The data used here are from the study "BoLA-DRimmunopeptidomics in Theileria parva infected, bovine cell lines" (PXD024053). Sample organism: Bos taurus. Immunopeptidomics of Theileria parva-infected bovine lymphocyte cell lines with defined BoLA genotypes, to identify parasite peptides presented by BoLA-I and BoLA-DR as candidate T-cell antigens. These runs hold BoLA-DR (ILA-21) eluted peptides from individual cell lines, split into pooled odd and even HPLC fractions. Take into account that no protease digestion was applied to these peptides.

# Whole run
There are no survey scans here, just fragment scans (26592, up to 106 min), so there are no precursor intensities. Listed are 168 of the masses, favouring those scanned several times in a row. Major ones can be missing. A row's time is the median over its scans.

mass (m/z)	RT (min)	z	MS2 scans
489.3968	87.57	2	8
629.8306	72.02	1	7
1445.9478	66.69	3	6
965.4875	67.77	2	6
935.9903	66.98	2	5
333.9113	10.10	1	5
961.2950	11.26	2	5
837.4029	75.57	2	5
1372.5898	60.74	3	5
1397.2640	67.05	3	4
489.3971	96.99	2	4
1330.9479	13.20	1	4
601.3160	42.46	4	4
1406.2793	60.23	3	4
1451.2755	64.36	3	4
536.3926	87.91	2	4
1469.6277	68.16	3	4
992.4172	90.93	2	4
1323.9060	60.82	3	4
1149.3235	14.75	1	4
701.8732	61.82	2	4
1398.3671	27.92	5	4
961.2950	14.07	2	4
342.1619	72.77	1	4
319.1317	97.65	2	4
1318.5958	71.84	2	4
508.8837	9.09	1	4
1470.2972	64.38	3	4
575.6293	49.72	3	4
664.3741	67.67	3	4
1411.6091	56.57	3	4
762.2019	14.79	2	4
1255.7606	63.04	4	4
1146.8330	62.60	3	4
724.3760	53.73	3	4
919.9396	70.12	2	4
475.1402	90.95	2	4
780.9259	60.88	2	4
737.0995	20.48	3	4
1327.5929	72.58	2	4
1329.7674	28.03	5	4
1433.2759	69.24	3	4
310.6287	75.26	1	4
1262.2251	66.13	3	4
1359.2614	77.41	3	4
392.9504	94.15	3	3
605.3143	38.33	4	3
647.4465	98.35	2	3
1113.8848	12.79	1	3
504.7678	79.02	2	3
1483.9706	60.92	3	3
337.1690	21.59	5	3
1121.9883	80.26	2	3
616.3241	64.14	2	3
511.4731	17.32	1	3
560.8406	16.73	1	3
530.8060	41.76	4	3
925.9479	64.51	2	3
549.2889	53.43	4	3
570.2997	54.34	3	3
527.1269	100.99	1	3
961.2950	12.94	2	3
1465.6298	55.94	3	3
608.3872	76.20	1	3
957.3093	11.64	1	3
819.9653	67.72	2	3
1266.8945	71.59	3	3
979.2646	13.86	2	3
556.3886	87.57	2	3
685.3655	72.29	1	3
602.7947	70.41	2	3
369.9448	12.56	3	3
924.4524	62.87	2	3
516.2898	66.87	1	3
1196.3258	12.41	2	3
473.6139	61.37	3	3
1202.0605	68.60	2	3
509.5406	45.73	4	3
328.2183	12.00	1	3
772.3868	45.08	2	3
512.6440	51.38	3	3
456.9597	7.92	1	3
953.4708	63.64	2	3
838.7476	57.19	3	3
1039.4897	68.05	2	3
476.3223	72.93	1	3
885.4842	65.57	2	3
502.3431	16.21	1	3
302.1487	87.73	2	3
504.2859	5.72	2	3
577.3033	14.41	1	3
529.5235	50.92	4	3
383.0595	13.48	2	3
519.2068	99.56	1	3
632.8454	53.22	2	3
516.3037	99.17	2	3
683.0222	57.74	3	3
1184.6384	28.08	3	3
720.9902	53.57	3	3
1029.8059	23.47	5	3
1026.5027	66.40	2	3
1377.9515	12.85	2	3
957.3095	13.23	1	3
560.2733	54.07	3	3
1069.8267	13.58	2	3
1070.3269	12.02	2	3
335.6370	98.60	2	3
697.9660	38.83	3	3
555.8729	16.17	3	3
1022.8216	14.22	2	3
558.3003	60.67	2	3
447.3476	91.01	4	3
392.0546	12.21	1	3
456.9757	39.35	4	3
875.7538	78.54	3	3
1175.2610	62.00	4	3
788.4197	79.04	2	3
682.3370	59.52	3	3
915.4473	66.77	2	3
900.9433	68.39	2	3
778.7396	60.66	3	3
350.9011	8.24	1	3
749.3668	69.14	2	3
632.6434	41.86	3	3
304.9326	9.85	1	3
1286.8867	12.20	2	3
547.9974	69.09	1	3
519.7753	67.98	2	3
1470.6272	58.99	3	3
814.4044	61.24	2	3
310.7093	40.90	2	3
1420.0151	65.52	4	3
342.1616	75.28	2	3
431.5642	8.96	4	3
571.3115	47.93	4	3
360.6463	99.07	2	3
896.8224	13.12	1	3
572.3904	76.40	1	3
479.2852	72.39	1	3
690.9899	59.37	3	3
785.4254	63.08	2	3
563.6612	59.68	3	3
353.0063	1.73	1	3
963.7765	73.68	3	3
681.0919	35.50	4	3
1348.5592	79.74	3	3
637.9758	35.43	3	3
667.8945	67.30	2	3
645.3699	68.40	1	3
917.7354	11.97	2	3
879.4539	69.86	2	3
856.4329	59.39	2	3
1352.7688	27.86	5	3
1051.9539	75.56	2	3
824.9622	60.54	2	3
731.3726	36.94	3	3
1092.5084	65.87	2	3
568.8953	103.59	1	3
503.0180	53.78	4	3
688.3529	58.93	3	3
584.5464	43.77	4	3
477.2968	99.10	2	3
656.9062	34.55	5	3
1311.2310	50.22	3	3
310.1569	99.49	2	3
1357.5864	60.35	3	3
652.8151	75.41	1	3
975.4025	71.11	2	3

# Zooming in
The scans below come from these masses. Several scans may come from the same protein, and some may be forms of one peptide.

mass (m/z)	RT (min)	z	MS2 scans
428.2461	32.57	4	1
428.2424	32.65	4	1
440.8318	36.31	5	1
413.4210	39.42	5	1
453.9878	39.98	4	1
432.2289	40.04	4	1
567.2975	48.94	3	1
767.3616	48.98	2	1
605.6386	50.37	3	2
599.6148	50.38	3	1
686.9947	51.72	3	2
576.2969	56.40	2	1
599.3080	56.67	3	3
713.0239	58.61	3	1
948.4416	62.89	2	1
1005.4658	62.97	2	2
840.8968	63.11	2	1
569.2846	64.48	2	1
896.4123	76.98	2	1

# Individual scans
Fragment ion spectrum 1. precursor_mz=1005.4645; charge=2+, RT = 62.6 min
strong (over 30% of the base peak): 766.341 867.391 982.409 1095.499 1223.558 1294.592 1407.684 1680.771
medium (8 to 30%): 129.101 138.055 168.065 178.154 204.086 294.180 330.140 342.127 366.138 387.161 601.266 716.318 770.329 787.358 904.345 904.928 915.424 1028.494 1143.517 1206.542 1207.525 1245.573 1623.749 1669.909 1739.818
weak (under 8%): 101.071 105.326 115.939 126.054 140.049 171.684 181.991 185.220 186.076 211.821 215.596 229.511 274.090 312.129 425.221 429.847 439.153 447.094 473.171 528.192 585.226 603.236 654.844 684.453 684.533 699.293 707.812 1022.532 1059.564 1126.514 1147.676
Peptide: NSQGSELAQIDTPEDMKF
Certainty: 99%
From: C-type lectin domain family 2 member A (LOC100847268, G3N0Y6)
Fragment matches: 101.071 -> Imm-Q, 294.180 -> y2, 312.129 -> b3-18, 330.140 -> b3, 342.127 -> internal PED, 387.161 -> b4, 425.221 -> y3, 473.171 -> internal PEDM, 585.226 -> b6-18, 601.266 -> internal PEDMK, 603.236 -> b6, 699.293 -> b7-17, 716.318 -> b7, 766.341 -> y6, 770.329 -> b8-17, 787.358 -> b8, 867.391 -> y7, 904.928 -> y16^2, 915.424 -> b9, 982.409 -> y8, 1028.494 -> b10, 1095.499 -> y9, 1143.517 -> b11, 1206.542 -> y10-17, 1223.558 -> y10, 1294.592 -> y11, 1407.684 -> y12, 1623.749 -> y14, 1680.771 -> y15

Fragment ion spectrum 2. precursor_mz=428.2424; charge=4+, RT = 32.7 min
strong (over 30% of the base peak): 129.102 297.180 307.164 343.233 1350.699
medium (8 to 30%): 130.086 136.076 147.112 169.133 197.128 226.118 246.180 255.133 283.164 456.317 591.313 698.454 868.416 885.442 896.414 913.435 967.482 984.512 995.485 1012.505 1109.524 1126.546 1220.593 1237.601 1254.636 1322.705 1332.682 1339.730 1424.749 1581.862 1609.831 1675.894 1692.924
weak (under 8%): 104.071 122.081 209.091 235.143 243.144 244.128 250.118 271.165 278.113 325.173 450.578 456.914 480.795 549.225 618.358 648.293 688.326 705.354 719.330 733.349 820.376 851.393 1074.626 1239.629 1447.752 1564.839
Peptide: KDKTYNYVNKLPVK
Certainty: 90%
From: NPC intracellular cholesterol transporter 2 (NPC2, P79345)
Fragment matches: 129.102 -> y1-18, 130.086 -> y1-17, 136.076 -> Imm-Y, 147.112 -> y1, 169.133 -> internal PV-28, 197.128 -> internal PV, 226.118 -> b2-18, 243.144 -> internal NK, 244.128 -> b2, 246.180 -> y2, 250.118 -> internal YN-28, 278.113 -> internal YN, 343.233 -> y3, 456.317 -> y4, 480.795 -> y8^2, 698.454 -> y6, 733.349 -> b6-17, 885.442 -> a7, 896.414 -> b7-17, 913.435 -> b7, 984.512 -> a8, 995.485 -> b8-17, 1012.505 -> b8, 1074.626 -> y9, 1109.524 -> b9-17, 1126.546 -> b9, 1237.601 -> b10-17, 1254.636 -> b10, 1350.699 -> b11-17, 1447.752 -> b12-17, 1564.839 -> y13-17, 1581.862 -> y13

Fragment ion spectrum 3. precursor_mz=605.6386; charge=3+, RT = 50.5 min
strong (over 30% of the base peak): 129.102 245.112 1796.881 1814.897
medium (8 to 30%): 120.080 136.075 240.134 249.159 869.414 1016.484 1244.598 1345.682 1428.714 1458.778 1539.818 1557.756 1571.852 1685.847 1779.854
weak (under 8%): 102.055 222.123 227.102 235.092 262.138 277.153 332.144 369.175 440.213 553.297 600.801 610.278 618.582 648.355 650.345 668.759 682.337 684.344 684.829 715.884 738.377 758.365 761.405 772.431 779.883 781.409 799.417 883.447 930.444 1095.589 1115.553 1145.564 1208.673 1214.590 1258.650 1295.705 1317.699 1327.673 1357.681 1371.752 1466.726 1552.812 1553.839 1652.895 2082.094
Peptide: EKEAIEVFMKNSFKD
Certainty: 99%
From: Guanylate binding protein 5 (GBP5, Q0IID3)
Fragment matches: 102.055 -> a1, 120.080 -> Imm-F, 240.134 -> b2-18, 245.112 -> y2-17, 262.138 -> y2, 277.153 -> b5-18^2, 369.175 -> b3-18, 440.213 -> b4-18, 553.297 -> b5-18, 610.278 -> y5, 682.337 -> b6-18, 738.377 -> y6, 781.409 -> b7-18, 799.417 -> b7, 869.414 -> y7, 1016.484 -> y8, 1115.553 -> y9, 1244.598 -> y10, 1357.681 -> y11, 1428.714 -> y12, 1557.756 -> y13, 1685.847 -> y14, 1814.897 -> parent
Looks chimeric with: YINGRYYSKIIISPE/3 at m/z 605.99, with 332.144 -> y3, 930.444 -> b7, 1145.564 -> b9, 1258.650 -> b10, 1539.818 -> y13, 1571.852 -> b13, 1652.895 -> y14

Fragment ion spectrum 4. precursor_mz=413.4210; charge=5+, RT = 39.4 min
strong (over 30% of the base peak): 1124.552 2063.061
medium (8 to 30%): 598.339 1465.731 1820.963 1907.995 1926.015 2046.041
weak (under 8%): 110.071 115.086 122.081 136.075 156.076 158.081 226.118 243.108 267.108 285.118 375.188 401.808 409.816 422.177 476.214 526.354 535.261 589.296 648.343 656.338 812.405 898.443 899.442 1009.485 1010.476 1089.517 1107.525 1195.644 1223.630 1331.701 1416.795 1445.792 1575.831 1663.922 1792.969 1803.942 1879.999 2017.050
Peptide: LRRGDYRAFGRLMVESH
Certainty: 60%
From: Galactokinase (GALK1, A6H768), if the peptide is right
Fragment matches: 110.071 -> Imm-H, 136.075 -> Imm-Y, 156.076 -> y1, 243.108 -> y2, 409.816 -> parent-18^5, 598.339 -> b5, 1331.701 -> b11-17, 1465.731 -> y12, 1575.831 -> b13-17, 1792.969 -> a15, 1803.942 -> b15-17, 1820.963 -> b15, 1879.999 -> a16, 1907.995 -> b16, 2063.061 -> parent

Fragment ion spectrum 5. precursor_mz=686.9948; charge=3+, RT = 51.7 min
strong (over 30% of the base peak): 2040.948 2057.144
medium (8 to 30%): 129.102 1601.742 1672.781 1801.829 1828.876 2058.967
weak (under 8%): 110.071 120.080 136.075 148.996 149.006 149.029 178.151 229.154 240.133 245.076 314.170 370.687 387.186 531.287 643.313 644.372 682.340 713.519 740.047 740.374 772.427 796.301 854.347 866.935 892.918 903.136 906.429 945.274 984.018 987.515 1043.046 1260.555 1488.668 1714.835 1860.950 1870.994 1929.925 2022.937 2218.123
Compared with scan 3, the neutral mass is about 244.07 Da heavier. Shifted by that mass: that scan's y5 to 854.347 (y7 here), y8 to 1260.555 (y10 here), y10 to 1488.668 (y12 here), y11 to 1601.742 (y13 here), y12 to 1672.781 (y14 here).
Peptide: EKEAIEVFMKNSFKDED
Certainty: 90%
From: Guanylate binding protein 5 (GBP5, Q0IID3)
Fragment matches: 120.080 -> Imm-F, 240.133 -> b2-18, 245.076 -> y2-18, 387.186 -> b3, 682.340 -> b6-18, 854.347 -> y7, 1260.555 -> y10, 1488.668 -> y12, 1601.742 -> y13, 1672.781 -> y14, 1801.829 -> y15, 1929.925 -> y16, 2058.967 -> parent
Looks chimeric with: YQQQGRLDKLTVTSQNLQLENLR/4 at m/z 687.12, with 531.287 -> y4, 644.372 -> y5, 772.427 -> y6, 1860.950 -> b16

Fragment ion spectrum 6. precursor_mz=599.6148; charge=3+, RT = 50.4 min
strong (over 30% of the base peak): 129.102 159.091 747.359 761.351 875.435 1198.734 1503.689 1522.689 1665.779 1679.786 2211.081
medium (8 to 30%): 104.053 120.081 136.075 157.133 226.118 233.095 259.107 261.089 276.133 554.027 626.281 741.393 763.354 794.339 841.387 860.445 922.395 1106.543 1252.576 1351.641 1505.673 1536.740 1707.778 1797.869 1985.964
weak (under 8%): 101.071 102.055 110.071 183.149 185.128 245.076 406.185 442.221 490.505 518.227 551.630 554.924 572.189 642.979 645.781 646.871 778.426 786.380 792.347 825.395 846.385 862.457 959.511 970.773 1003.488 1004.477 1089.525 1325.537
Peptide: MEKEFEQIDRAGSWA
Certainty: 99%
From: Tyrosine-protein phosphatase non-receptor type (PTPN1, A0AAA9TFV5)
Fragment matches: 101.071 -> Imm-Q, 102.055 -> Imm-E, 104.053 -> Imm-M, 120.081 -> Imm-F, 159.091 -> Imm-W, 233.095 -> a2, 261.089 -> b2, 276.133 -> y2, 518.227 -> b4, 761.351 -> b13^2, 794.339 -> b6, 875.435 -> y8, 922.395 -> b7, 1003.488 -> y9, 1503.689 -> b13-18, 1536.740 -> y13, 1665.779 -> y14, 1679.786 -> a14, 1707.778 -> b14

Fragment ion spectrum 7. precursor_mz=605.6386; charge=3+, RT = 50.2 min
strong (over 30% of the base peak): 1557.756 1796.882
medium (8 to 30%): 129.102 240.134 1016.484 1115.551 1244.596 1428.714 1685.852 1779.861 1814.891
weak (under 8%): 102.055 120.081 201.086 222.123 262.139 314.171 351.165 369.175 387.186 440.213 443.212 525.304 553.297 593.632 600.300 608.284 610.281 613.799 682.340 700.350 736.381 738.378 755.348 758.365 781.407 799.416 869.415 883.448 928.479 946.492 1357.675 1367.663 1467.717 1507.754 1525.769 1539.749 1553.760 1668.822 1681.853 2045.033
Same precursor as scan 3 and at about the same time. The peaks in common include scan 3's y7, y8, y9, y10, y11, y12, y13 and y14.
Peptide: EKEAIEVFMKNSFKD
Certainty: 99%
From: Guanylate binding protein 5 (GBP5, Q0IID3)
Fragment matches: 102.055 -> a1, 120.081 -> Imm-F, 201.086 -> internal EA, 240.134 -> b2-18, 262.139 -> y2, 314.171 -> internal EAI, 369.175 -> b3-18, 387.186 -> b3, 440.213 -> b4-18, 443.212 -> internal EAIE, 553.297 -> b5-18, 610.281 -> y5, 613.799 -> y10-18^2, 682.340 -> b6-18, 700.350 -> b6, 738.378 -> y6, 781.407 -> b7-18, 799.416 -> b7, 869.415 -> y7, 928.479 -> b8-18, 946.492 -> b8, 1016.484 -> y8, 1115.551 -> y9, 1244.596 -> y10, 1357.675 -> y11, 1428.714 -> y12, 1525.769 -> a13, 1539.749 -> y13-18, 1553.760 -> b13, 1557.756 -> y13, 1668.822 -> y14-17, 1681.853 -> b14, 1685.852 -> y14, 1814.891 -> parent

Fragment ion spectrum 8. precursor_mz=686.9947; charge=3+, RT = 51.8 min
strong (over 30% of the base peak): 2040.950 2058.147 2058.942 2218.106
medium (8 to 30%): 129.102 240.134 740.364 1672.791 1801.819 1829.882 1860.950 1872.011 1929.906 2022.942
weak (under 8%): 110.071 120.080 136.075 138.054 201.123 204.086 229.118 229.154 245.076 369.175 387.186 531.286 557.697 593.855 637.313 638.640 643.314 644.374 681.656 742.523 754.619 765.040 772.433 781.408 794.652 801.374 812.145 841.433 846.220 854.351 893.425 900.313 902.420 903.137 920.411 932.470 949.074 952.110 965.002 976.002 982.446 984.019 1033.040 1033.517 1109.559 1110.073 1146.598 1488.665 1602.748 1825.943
The same precursor as scan 5 and at about the same time. Shared peaks include that scan's b3, y7, y12, y14, y15 and y16.
Peptide: EKEAIEVFMKNSFKDED
Certainty: 99%
From: Guanylate binding protein 5 (GBP5, Q0IID3)
Fragment matches: 120.080 -> Imm-F, 240.134 -> b2-18, 245.076 -> y2-18, 369.175 -> b3-18, 387.186 -> b3, 781.408 -> b7-18, 801.374 -> y13^2, 841.433 -> b14^2, 854.351 -> y7, 982.446 -> y8, 1488.665 -> y12, 1672.791 -> y14, 1801.819 -> y15, 1929.906 -> y16
Looks chimeric with: YQQQGRLDKLTVTSQNLQLENLR/4 at m/z 687.12, with 531.286 -> y4, 644.374 -> y5, 772.433 -> y6, 1860.950 -> b16, 1872.011 -> y16

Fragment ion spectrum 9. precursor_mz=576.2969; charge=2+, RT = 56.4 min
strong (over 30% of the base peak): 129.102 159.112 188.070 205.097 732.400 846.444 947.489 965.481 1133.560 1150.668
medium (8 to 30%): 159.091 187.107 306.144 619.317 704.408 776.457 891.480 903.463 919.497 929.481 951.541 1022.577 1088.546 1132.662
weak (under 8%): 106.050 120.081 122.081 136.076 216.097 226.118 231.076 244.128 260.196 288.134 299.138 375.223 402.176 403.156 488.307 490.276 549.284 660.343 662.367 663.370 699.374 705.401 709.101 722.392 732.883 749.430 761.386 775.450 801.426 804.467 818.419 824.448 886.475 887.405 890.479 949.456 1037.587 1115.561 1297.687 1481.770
Peptide: SVFREINTW
Certainty: 98%
From: Monoglyceride lipase (MGLL, A0ABI0P1Y8)
Fragment matches: 120.081 -> Imm-F, 159.091 -> Imm-W, 159.112 -> a2, 187.107 -> b2, 205.097 -> y1, 216.097 -> internal NT, 288.134 -> y2-18, 306.144 -> y2, 402.176 -> y3-18, 403.156 -> y3-17, 490.276 -> b4, 619.317 -> b5, 704.408 -> a6, 732.400 -> b6, 818.419 -> y6, 846.444 -> b7, 919.497 -> a8, 929.481 -> b8-18, 947.489 -> b8, 965.481 -> y7

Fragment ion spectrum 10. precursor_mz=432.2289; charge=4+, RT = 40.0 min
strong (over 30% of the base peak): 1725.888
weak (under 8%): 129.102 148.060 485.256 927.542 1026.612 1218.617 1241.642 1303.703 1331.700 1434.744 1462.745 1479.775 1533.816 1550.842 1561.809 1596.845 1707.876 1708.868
Peptide: RRGDYRAFGRLMVE
Certainty: 60%
From: Galactokinase (GALK1, A6H768), if the peptide is right
Fragment matches: 148.060 -> y1, 485.256 -> b4, 1218.617 -> b10-17, 1241.642 -> y10, 1331.700 -> b11-17, 1462.745 -> b12-17, 1479.775 -> b12, 1561.809 -> b13-17, 1725.888 -> parent

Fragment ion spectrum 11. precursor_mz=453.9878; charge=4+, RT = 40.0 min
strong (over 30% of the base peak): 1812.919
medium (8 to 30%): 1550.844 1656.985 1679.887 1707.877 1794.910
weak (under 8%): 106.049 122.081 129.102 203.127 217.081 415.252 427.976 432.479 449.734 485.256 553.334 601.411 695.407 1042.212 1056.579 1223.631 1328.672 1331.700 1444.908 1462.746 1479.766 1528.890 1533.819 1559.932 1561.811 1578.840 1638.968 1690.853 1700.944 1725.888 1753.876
Peptide: RRGDYRAFGRLMVES
Certainty: 90%
From: Galactokinase (GALK1, A6H768)
Fragment matches: 106.049 -> y1, 217.081 -> y2-18, 485.256 -> b4, 1328.672 -> y11, 1331.700 -> b11-17, 1462.746 -> b12-17, 1479.766 -> b12, 1550.844 -> a13, 1561.811 -> b13-17, 1578.840 -> b13, 1679.887 -> a14, 1690.853 -> b14-17, 1707.877 -> b14, 1812.919 -> parent

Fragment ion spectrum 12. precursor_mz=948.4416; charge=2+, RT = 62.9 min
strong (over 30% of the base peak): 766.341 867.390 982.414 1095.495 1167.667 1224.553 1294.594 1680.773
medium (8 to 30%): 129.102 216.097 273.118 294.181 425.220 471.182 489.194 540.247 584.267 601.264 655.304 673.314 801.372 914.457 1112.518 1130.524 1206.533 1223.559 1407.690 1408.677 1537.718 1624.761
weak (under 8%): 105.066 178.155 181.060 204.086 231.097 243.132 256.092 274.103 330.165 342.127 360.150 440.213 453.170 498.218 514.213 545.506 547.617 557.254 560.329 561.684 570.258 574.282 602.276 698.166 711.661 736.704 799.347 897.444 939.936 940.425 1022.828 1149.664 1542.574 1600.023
Against scan 1, this peptide measures about 114.05 Da lighter. Recurring here: that scan's y6, y7, y8, y9, y10, y11, y12 and y15. Moved by the same mass: that scan's b3 to 216.097 (b2 here), b4 to 273.118 (b3 here), b6 to 489.194 (b5 here), b7 to 602.276 (b6 here), b8 to 673.314 (b7 here).
Peptide: SQGSELAQIDTPEDMKF
Certainty: 99%
From: C-type lectin domain family 2 member A (LOC100847268, G3N0Y6)
Fragment matches: 216.097 -> b2, 243.132 -> internal EL, 256.092 -> b3-17, 273.118 -> b3, 274.103 -> internal GSE, 294.181 -> y2, 330.165 -> internal SEL, 342.127 -> internal PED, 360.150 -> b4, 425.220 -> y3, 471.182 -> b5-18, 489.194 -> b5, 540.247 -> y4, 574.282 -> a6, 584.267 -> b6-18, 601.264 -> internal PEDMK, 602.276 -> b6, 655.304 -> b7-18, 673.314 -> b7, 766.341 -> y6, 801.372 -> b8, 867.390 -> y7, 914.457 -> b9, 982.414 -> y8, 1095.495 -> y9, 1112.518 -> b11-18, 1130.524 -> b11, 1206.533 -> y10-17, 1223.559 -> y10, 1224.553 -> y10 13C, 1294.594 -> y11, 1407.690 -> y12, 1680.773 -> y15

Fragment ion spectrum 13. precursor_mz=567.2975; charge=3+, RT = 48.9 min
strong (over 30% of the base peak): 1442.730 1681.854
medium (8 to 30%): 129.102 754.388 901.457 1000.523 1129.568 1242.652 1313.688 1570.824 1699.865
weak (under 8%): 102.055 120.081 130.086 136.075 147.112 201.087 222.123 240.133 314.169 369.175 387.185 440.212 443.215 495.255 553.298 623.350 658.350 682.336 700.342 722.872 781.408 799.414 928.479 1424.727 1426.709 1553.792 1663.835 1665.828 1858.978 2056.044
Compared with scan 3, this peptide measures about 115.02 Da lighter. Shared peaks include that scan's b7. Moved by the same mass: that scan's y2 to 147.112 (y1 here), y5 to 495.255 (y4 here), y6 to 623.350 (y5 here), y7 to 754.388 (y6 here), y8 to 901.457 (y7 here).
Peptide: EKEAIEVFMKNSFK
Certainty: 99%
From: Guanylate binding protein 5 (GBP5, Q0IID3)
Fragment matches: 102.055 -> a1, 120.081 -> Imm-F, 129.102 -> y1-18, 130.086 -> y1-17, 147.112 -> y1, 201.087 -> internal EA, 240.133 -> b2-18, 314.169 -> internal EAI, 369.175 -> b3-18, 387.185 -> b3, 440.212 -> b4-18, 443.215 -> internal EAIE, 495.255 -> y4, 553.298 -> b5-18, 623.350 -> y5, 682.336 -> b6-18, 700.342 -> b6, 754.388 -> y6, 781.408 -> b7-18, 799.414 -> b7, 901.457 -> y7, 928.479 -> b8-18, 1000.523 -> y8, 1129.568 -> y9, 1242.652 -> y10, 1313.688 -> y11, 1424.727 -> y12-18, 1442.730 -> y12, 1570.824 -> y13, 1699.865 -> parent

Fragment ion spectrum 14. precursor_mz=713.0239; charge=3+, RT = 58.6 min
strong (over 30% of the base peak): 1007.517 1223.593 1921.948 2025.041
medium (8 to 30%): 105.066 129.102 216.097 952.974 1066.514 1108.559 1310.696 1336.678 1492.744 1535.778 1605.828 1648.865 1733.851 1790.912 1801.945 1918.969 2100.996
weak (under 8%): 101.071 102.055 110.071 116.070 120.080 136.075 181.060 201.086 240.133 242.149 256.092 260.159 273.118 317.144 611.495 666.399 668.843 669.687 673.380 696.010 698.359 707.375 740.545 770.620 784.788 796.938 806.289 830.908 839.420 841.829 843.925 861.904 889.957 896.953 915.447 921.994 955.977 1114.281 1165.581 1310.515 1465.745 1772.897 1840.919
Compared with scan 12, the neutral mass is about 241.18 Da heavier. Recurring here: that scan's b2 and b3. Shifted by that mass: that scan's y3 to 666.399 (y5 here), y6 to 1007.517 (y8 here), y7 to 1108.559 (y9 here), y8 to 1223.593 (y10 here), y9 to 1336.678 (y11 here).
Peptide: SQGSELAQIDTPEDMKFLK
Certainty: 99%
From: C-type lectin domain family 2 member A (LOC100847268, G3N0Y6)
Fragment matches: 101.071 -> Imm-Q, 102.055 -> Imm-E, 120.080 -> Imm-F, 129.102 -> y1-18, 216.097 -> b2, 242.149 -> internal QI, 256.092 -> b3-17, 273.118 -> b3, 666.399 -> y5, 668.843 -> y11^2, 952.974 -> y17-17^2, 1007.517 -> y8, 1108.559 -> y9, 1223.593 -> y10, 1336.678 -> y11, 1535.778 -> y13, 1648.865 -> y14, 1921.948 -> y17

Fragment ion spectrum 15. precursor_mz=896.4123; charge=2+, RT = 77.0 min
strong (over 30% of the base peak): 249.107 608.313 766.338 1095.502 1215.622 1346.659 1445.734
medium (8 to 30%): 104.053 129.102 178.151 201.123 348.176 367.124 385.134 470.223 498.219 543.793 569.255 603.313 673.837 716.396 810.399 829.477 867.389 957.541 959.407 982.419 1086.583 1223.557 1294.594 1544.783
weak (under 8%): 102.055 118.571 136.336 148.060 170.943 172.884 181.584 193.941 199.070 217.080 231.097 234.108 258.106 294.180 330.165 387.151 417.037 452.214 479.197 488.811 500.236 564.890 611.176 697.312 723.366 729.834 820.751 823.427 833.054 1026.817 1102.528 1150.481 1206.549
Compared with scan 12, the neutral mass is about 104.06 Da lighter. The peaks in common include that scan's y2, y6, y7, y8, y9, y10 and y11. Moved by the same mass: that scan's b5 to 385.134 (b4 here), b6 to 498.219 (b5 here), b7 to 569.255 (b6 here), b8 to 697.312 (b7 here), b9 to 810.399 (b8 here).
Peptide: [Gln->pyro-Glu]-QGSELAQIDTPEDMKF
Certainty: 99%
From: C-type lectin domain family 2 member A (LOC100847268, G3N0Y6)
Fragment matches: 102.055 -> Imm-E, 104.053 -> Imm-M, 294.180 -> y2, 330.165 -> internal SEL, 367.124 -> b4-18, 385.134 -> b4, 470.223 -> a5, 498.219 -> b5, 569.255 -> b6, 697.312 -> b7, 766.338 -> y6, 810.399 -> b8, 867.389 -> y7, 982.419 -> y8, 1095.502 -> y9, 1223.557 -> y10, 1294.594 -> y11
Looks chimeric with: LPQTYIIQEEMVVTE/2 at m/z 896.96, with 148.060 -> y1, 249.107 -> y2, 348.176 -> y3, 603.313 -> b5, 716.396 -> b6, 829.477 -> b7, 957.541 -> b8, 1086.583 -> b9, 1215.622 -> b10, 1346.659 -> b11, 1445.734 -> b12

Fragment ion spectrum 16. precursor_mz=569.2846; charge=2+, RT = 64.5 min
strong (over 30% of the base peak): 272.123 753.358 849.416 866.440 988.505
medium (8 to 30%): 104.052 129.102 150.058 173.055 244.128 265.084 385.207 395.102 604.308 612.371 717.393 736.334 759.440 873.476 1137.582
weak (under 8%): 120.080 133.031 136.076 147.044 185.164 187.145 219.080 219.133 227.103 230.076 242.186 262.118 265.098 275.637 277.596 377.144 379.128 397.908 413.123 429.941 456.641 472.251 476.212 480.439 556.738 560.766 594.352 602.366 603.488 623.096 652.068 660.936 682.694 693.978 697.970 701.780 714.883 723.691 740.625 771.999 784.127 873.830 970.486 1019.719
Peptide: DGVIKVFNDM
Certainty: 95%
From: Cofilin-1 (CFL1, Q5E9F7)
Fragment matches: 104.052 -> Imm-M, 120.080 -> Imm-F, 150.058 -> y1, 173.055 -> b2, 230.076 -> internal ND, 242.186 -> internal IK, 244.128 -> a3, 262.118 -> internal FN, 265.084 -> y2, 272.123 -> b3, 377.144 -> internal FND, 379.128 -> y3, 385.207 -> b4, 476.212 -> internal VFND, 560.766 -> parent-17^2, 612.371 -> b6, 736.334 -> y6-17, 753.358 -> y6, 759.440 -> b7, 849.416 -> y7-17, 866.440 -> y7, 873.476 -> b8, 988.505 -> b9

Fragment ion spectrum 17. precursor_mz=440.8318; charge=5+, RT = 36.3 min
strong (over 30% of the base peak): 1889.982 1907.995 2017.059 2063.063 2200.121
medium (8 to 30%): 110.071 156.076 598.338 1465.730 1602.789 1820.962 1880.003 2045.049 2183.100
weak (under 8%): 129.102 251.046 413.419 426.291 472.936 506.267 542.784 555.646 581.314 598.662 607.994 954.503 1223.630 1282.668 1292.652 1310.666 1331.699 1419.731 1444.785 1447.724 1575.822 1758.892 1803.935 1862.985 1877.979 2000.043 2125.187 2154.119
Peptide: LRRGDYRAFGRLMVESHH
Certainty: 90%
From: Galactokinase (GALK1, A6H768)
Fragment matches: 110.071 -> Imm-H, 156.076 -> y1, 426.291 -> b3, 581.314 -> b5-17, 598.338 -> b5, 954.503 -> b16^2, 1331.699 -> b11-17, 1444.785 -> b12-17, 1575.822 -> b13-17, 1602.789 -> y13, 1803.935 -> b15-17, 1820.962 -> b15, 1880.003 -> a16, 1889.982 -> b16-18, 1907.995 -> b16, 2017.059 -> a17, 2045.049 -> b17, 2200.121 -> parent

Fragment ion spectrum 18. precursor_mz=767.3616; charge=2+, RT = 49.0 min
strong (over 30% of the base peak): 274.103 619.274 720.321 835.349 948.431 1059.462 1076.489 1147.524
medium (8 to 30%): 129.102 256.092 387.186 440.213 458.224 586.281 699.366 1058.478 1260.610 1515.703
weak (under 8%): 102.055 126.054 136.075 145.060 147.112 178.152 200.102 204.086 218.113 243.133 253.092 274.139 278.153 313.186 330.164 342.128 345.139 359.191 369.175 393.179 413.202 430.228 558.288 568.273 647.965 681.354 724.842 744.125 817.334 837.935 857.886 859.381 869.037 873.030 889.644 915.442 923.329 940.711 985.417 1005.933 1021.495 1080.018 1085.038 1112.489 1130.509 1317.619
Peptide: GSELAQIDTPEDMK
Certainty: 99%
From: C-type lectin domain family 2 member A (LOC100847268, G3N0Y6)
Fragment matches: 102.055 -> Imm-E, 129.102 -> y1-18, 145.060 -> b2, 147.112 -> y1, 200.102 -> internal AQ, 243.133 -> internal EL, 256.092 -> b3-18, 274.103 -> b3, 278.153 -> y2, 313.186 -> internal LAQ, 330.164 -> internal SEL, 342.128 -> internal PED, 359.191 -> a4, 369.175 -> b4-18, 387.186 -> b4, 393.179 -> y3, 430.228 -> a5, 440.213 -> b5-18, 458.224 -> b5, 558.288 -> a6, 568.273 -> b6-18, 586.281 -> b6, 619.274 -> y5, 681.354 -> b7-18, 699.366 -> b7, 720.321 -> y6, 817.334 -> y7-18, 835.349 -> y7, 915.442 -> b9, 948.431 -> y8, 1058.478 -> y9-18, 1059.462 -> y9-17, 1076.489 -> y9, 1130.509 -> y10-17, 1147.524 -> y10, 1260.610 -> y11

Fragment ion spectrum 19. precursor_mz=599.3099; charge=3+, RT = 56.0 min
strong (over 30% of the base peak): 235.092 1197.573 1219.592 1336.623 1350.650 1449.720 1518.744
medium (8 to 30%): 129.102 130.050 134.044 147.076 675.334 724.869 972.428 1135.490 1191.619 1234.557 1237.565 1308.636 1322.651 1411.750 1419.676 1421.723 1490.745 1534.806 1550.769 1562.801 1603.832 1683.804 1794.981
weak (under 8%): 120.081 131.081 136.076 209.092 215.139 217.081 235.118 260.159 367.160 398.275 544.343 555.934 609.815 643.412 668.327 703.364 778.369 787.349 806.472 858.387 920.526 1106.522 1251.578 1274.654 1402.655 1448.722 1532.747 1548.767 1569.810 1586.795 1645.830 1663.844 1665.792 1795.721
Peptide: EPGTPHWANYVKGVIQ
Certainty: 99%
From: Galactokinase (GALK1, A6H768)
Fragment matches: 130.050 -> y1-17, 136.076 -> Imm-Y, 147.076 -> y1, 209.092 -> b2-18, 260.159 -> y2, 367.160 -> b4-18, 398.275 -> internal KGVI, 544.343 -> y5, 643.412 -> y6, 787.349 -> b7-18, 806.472 -> y7, 858.387 -> b8-18, 972.428 -> b9-18, 1135.490 -> b10-18, 1234.557 -> b11-18, 1411.750 -> y12, 1419.676 -> b13-18, 1518.744 -> b14-18, 1569.810 -> y14

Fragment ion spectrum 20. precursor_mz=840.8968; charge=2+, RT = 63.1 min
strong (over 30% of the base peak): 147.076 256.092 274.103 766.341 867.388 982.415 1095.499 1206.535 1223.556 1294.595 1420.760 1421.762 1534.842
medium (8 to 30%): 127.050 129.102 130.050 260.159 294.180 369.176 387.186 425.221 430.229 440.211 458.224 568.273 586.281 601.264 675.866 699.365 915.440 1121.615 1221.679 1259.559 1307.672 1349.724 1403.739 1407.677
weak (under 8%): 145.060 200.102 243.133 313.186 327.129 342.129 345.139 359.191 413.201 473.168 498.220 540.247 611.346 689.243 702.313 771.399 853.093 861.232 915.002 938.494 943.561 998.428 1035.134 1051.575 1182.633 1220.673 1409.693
Relative to scan 18, this peptide measures about 147.07 Da heavier. Recurring here: that scan's b2, b3, b4, b5, b6, b7 and b9. Moved by the same mass: that scan's y1 to 294.180 (y2 here), y2 to 425.221 (y3 here), y3 to 540.247 (y4 here), y5 to 766.341 (y6 here), y6 to 867.388 (y7 here).
Peptide: GSELAQIDTPEDMKF
Certainty: 99%
From: C-type lectin domain family 2 member A (LOC100847268, G3N0Y6)
Fragment matches: 127.050 -> b2-18, 145.060 -> b2, 200.102 -> internal AQ, 243.133 -> internal EL, 256.092 -> b3-18, 274.103 -> b3, 294.180 -> y2, 313.186 -> internal LAQ, 342.129 -> internal PED, 359.191 -> a4, 369.176 -> b4-18, 387.186 -> b4, 425.221 -> y3, 430.229 -> a5, 440.211 -> b5-18, 458.224 -> b5, 473.168 -> internal PEDM, 540.247 -> y4, 568.273 -> b6-18, 586.281 -> b6, 601.264 -> internal PEDMK, 699.365 -> b7, 766.341 -> y6, 867.388 -> y7, 915.440 -> b9, 982.415 -> y8, 1095.499 -> y9, 1206.535 -> y10-17, 1223.556 -> y10, 1294.595 -> y11, 1407.677 -> y12

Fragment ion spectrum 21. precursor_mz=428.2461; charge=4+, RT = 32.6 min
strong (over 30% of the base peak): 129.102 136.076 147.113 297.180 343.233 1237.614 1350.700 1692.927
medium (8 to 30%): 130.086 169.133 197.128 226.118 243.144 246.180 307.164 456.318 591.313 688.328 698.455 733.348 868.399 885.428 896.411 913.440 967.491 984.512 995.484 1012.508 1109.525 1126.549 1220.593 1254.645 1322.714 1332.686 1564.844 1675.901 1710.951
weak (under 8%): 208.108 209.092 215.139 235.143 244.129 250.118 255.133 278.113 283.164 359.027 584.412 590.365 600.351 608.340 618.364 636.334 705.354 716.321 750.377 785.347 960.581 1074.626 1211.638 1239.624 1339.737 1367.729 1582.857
The same precursor as scan 2 and at about the same time. The peaks in common include scan 2's b9, b10, y1, y2, y3, y4, y6 and y9.
Peptide: KDKTYNYVNKLPVK
Certainty: 99%
From: NPC intracellular cholesterol transporter 2 (NPC2, P79345)
Fragment matches: 129.102 -> y1-18, 130.086 -> y1-17, 136.076 -> Imm-Y, 147.113 -> y1, 169.133 -> internal PV-28, 197.128 -> internal PV, 226.118 -> b2-18, 243.144 -> internal NK, 244.129 -> b2, 246.180 -> y2, 250.118 -> internal YN-28, 278.113 -> internal YN, 343.233 -> y3, 456.318 -> y4, 584.412 -> y5, 608.340 -> a5, 636.334 -> b5, 698.455 -> y6, 733.348 -> b6-17, 750.377 -> b6, 896.411 -> b7-17, 913.440 -> b7, 960.581 -> y8, 984.512 -> a8, 995.484 -> b8-17, 1012.508 -> b8, 1074.626 -> y9, 1109.525 -> b9-17, 1126.549 -> b9, 1237.614 -> b10-17, 1254.645 -> b10, 1339.737 -> a11, 1350.700 -> b11-17, 1367.729 -> b11, 1564.844 -> y13-17

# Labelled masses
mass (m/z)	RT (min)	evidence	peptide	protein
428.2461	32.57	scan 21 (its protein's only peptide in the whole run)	KDKTYNYVNKLPVK	NPC2 (rests on one peptide)
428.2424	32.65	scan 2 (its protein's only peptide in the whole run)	KDKTYNYVNKLPVK	NPC2 (rests on one peptide)
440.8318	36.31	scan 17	LRRGDYRAFGRLMVESHH	GALK1
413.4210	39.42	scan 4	LRRGDYRAFGRLMVESH (uncertain)	GALK1, if the peptide is right
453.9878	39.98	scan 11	RRGDYRAFGRLMVES	GALK1
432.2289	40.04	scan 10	RRGDYRAFGRLMVE (uncertain)	GALK1, if the peptide is right
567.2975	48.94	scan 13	EKEAIEVFMKNSFK	GBP5
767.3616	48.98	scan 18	GSELAQIDTPEDMK	C-type lectin domain family 2 member A (G3N0Y6)
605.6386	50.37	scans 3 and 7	EKEAIEVFMKNSFKD	GBP5
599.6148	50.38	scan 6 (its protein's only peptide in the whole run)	MEKEFEQIDRAGSWA	PTPN1 (rests on one peptide)
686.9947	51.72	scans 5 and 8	EKEAIEVFMKNSFKDED	GBP5
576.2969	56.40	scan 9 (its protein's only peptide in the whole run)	SVFREINTW	MGLL (rests on one peptide)
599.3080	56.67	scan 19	EPGTPHWANYVKGVIQ	GALK1
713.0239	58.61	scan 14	SQGSELAQIDTPEDMKFLK	C-type lectin domain family 2 member A (G3N0Y6)
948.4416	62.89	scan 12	SQGSELAQIDTPEDMKF	C-type lectin domain family 2 member A (G3N0Y6)
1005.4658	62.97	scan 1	NSQGSELAQIDTPEDMKF	C-type lectin domain family 2 member A (G3N0Y6)
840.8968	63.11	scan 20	GSELAQIDTPEDMKF	C-type lectin domain family 2 member A (G3N0Y6)
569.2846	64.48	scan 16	DGVIKVFNDM	CFL1
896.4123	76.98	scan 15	[Gln->pyro-Glu]-QGSELAQIDTPEDMKF	C-type lectin domain family 2 member A (G3N0Y6)

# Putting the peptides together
- Scans 1, 12, 14, 15, 18 and 20: 6 peptides of C-type lectin domain family 2 member A (LOC100847268, G3N0Y6). These scans cover residues 90-109 of its 177 residues.
- Scans 3, 5, 7, 8 and 13: 3 peptides of Guanylate binding protein 5 (GBP5, Q0IID3). These scans cover residues 361-377 of its 586 residues.
- Scans 11, 17 and 19: 3 peptides of Galactokinase (GALK1, A6H768). These scans cover residues 100-115 and 295-312 of its 392 residues. Scans 4 and 10 may belong here too.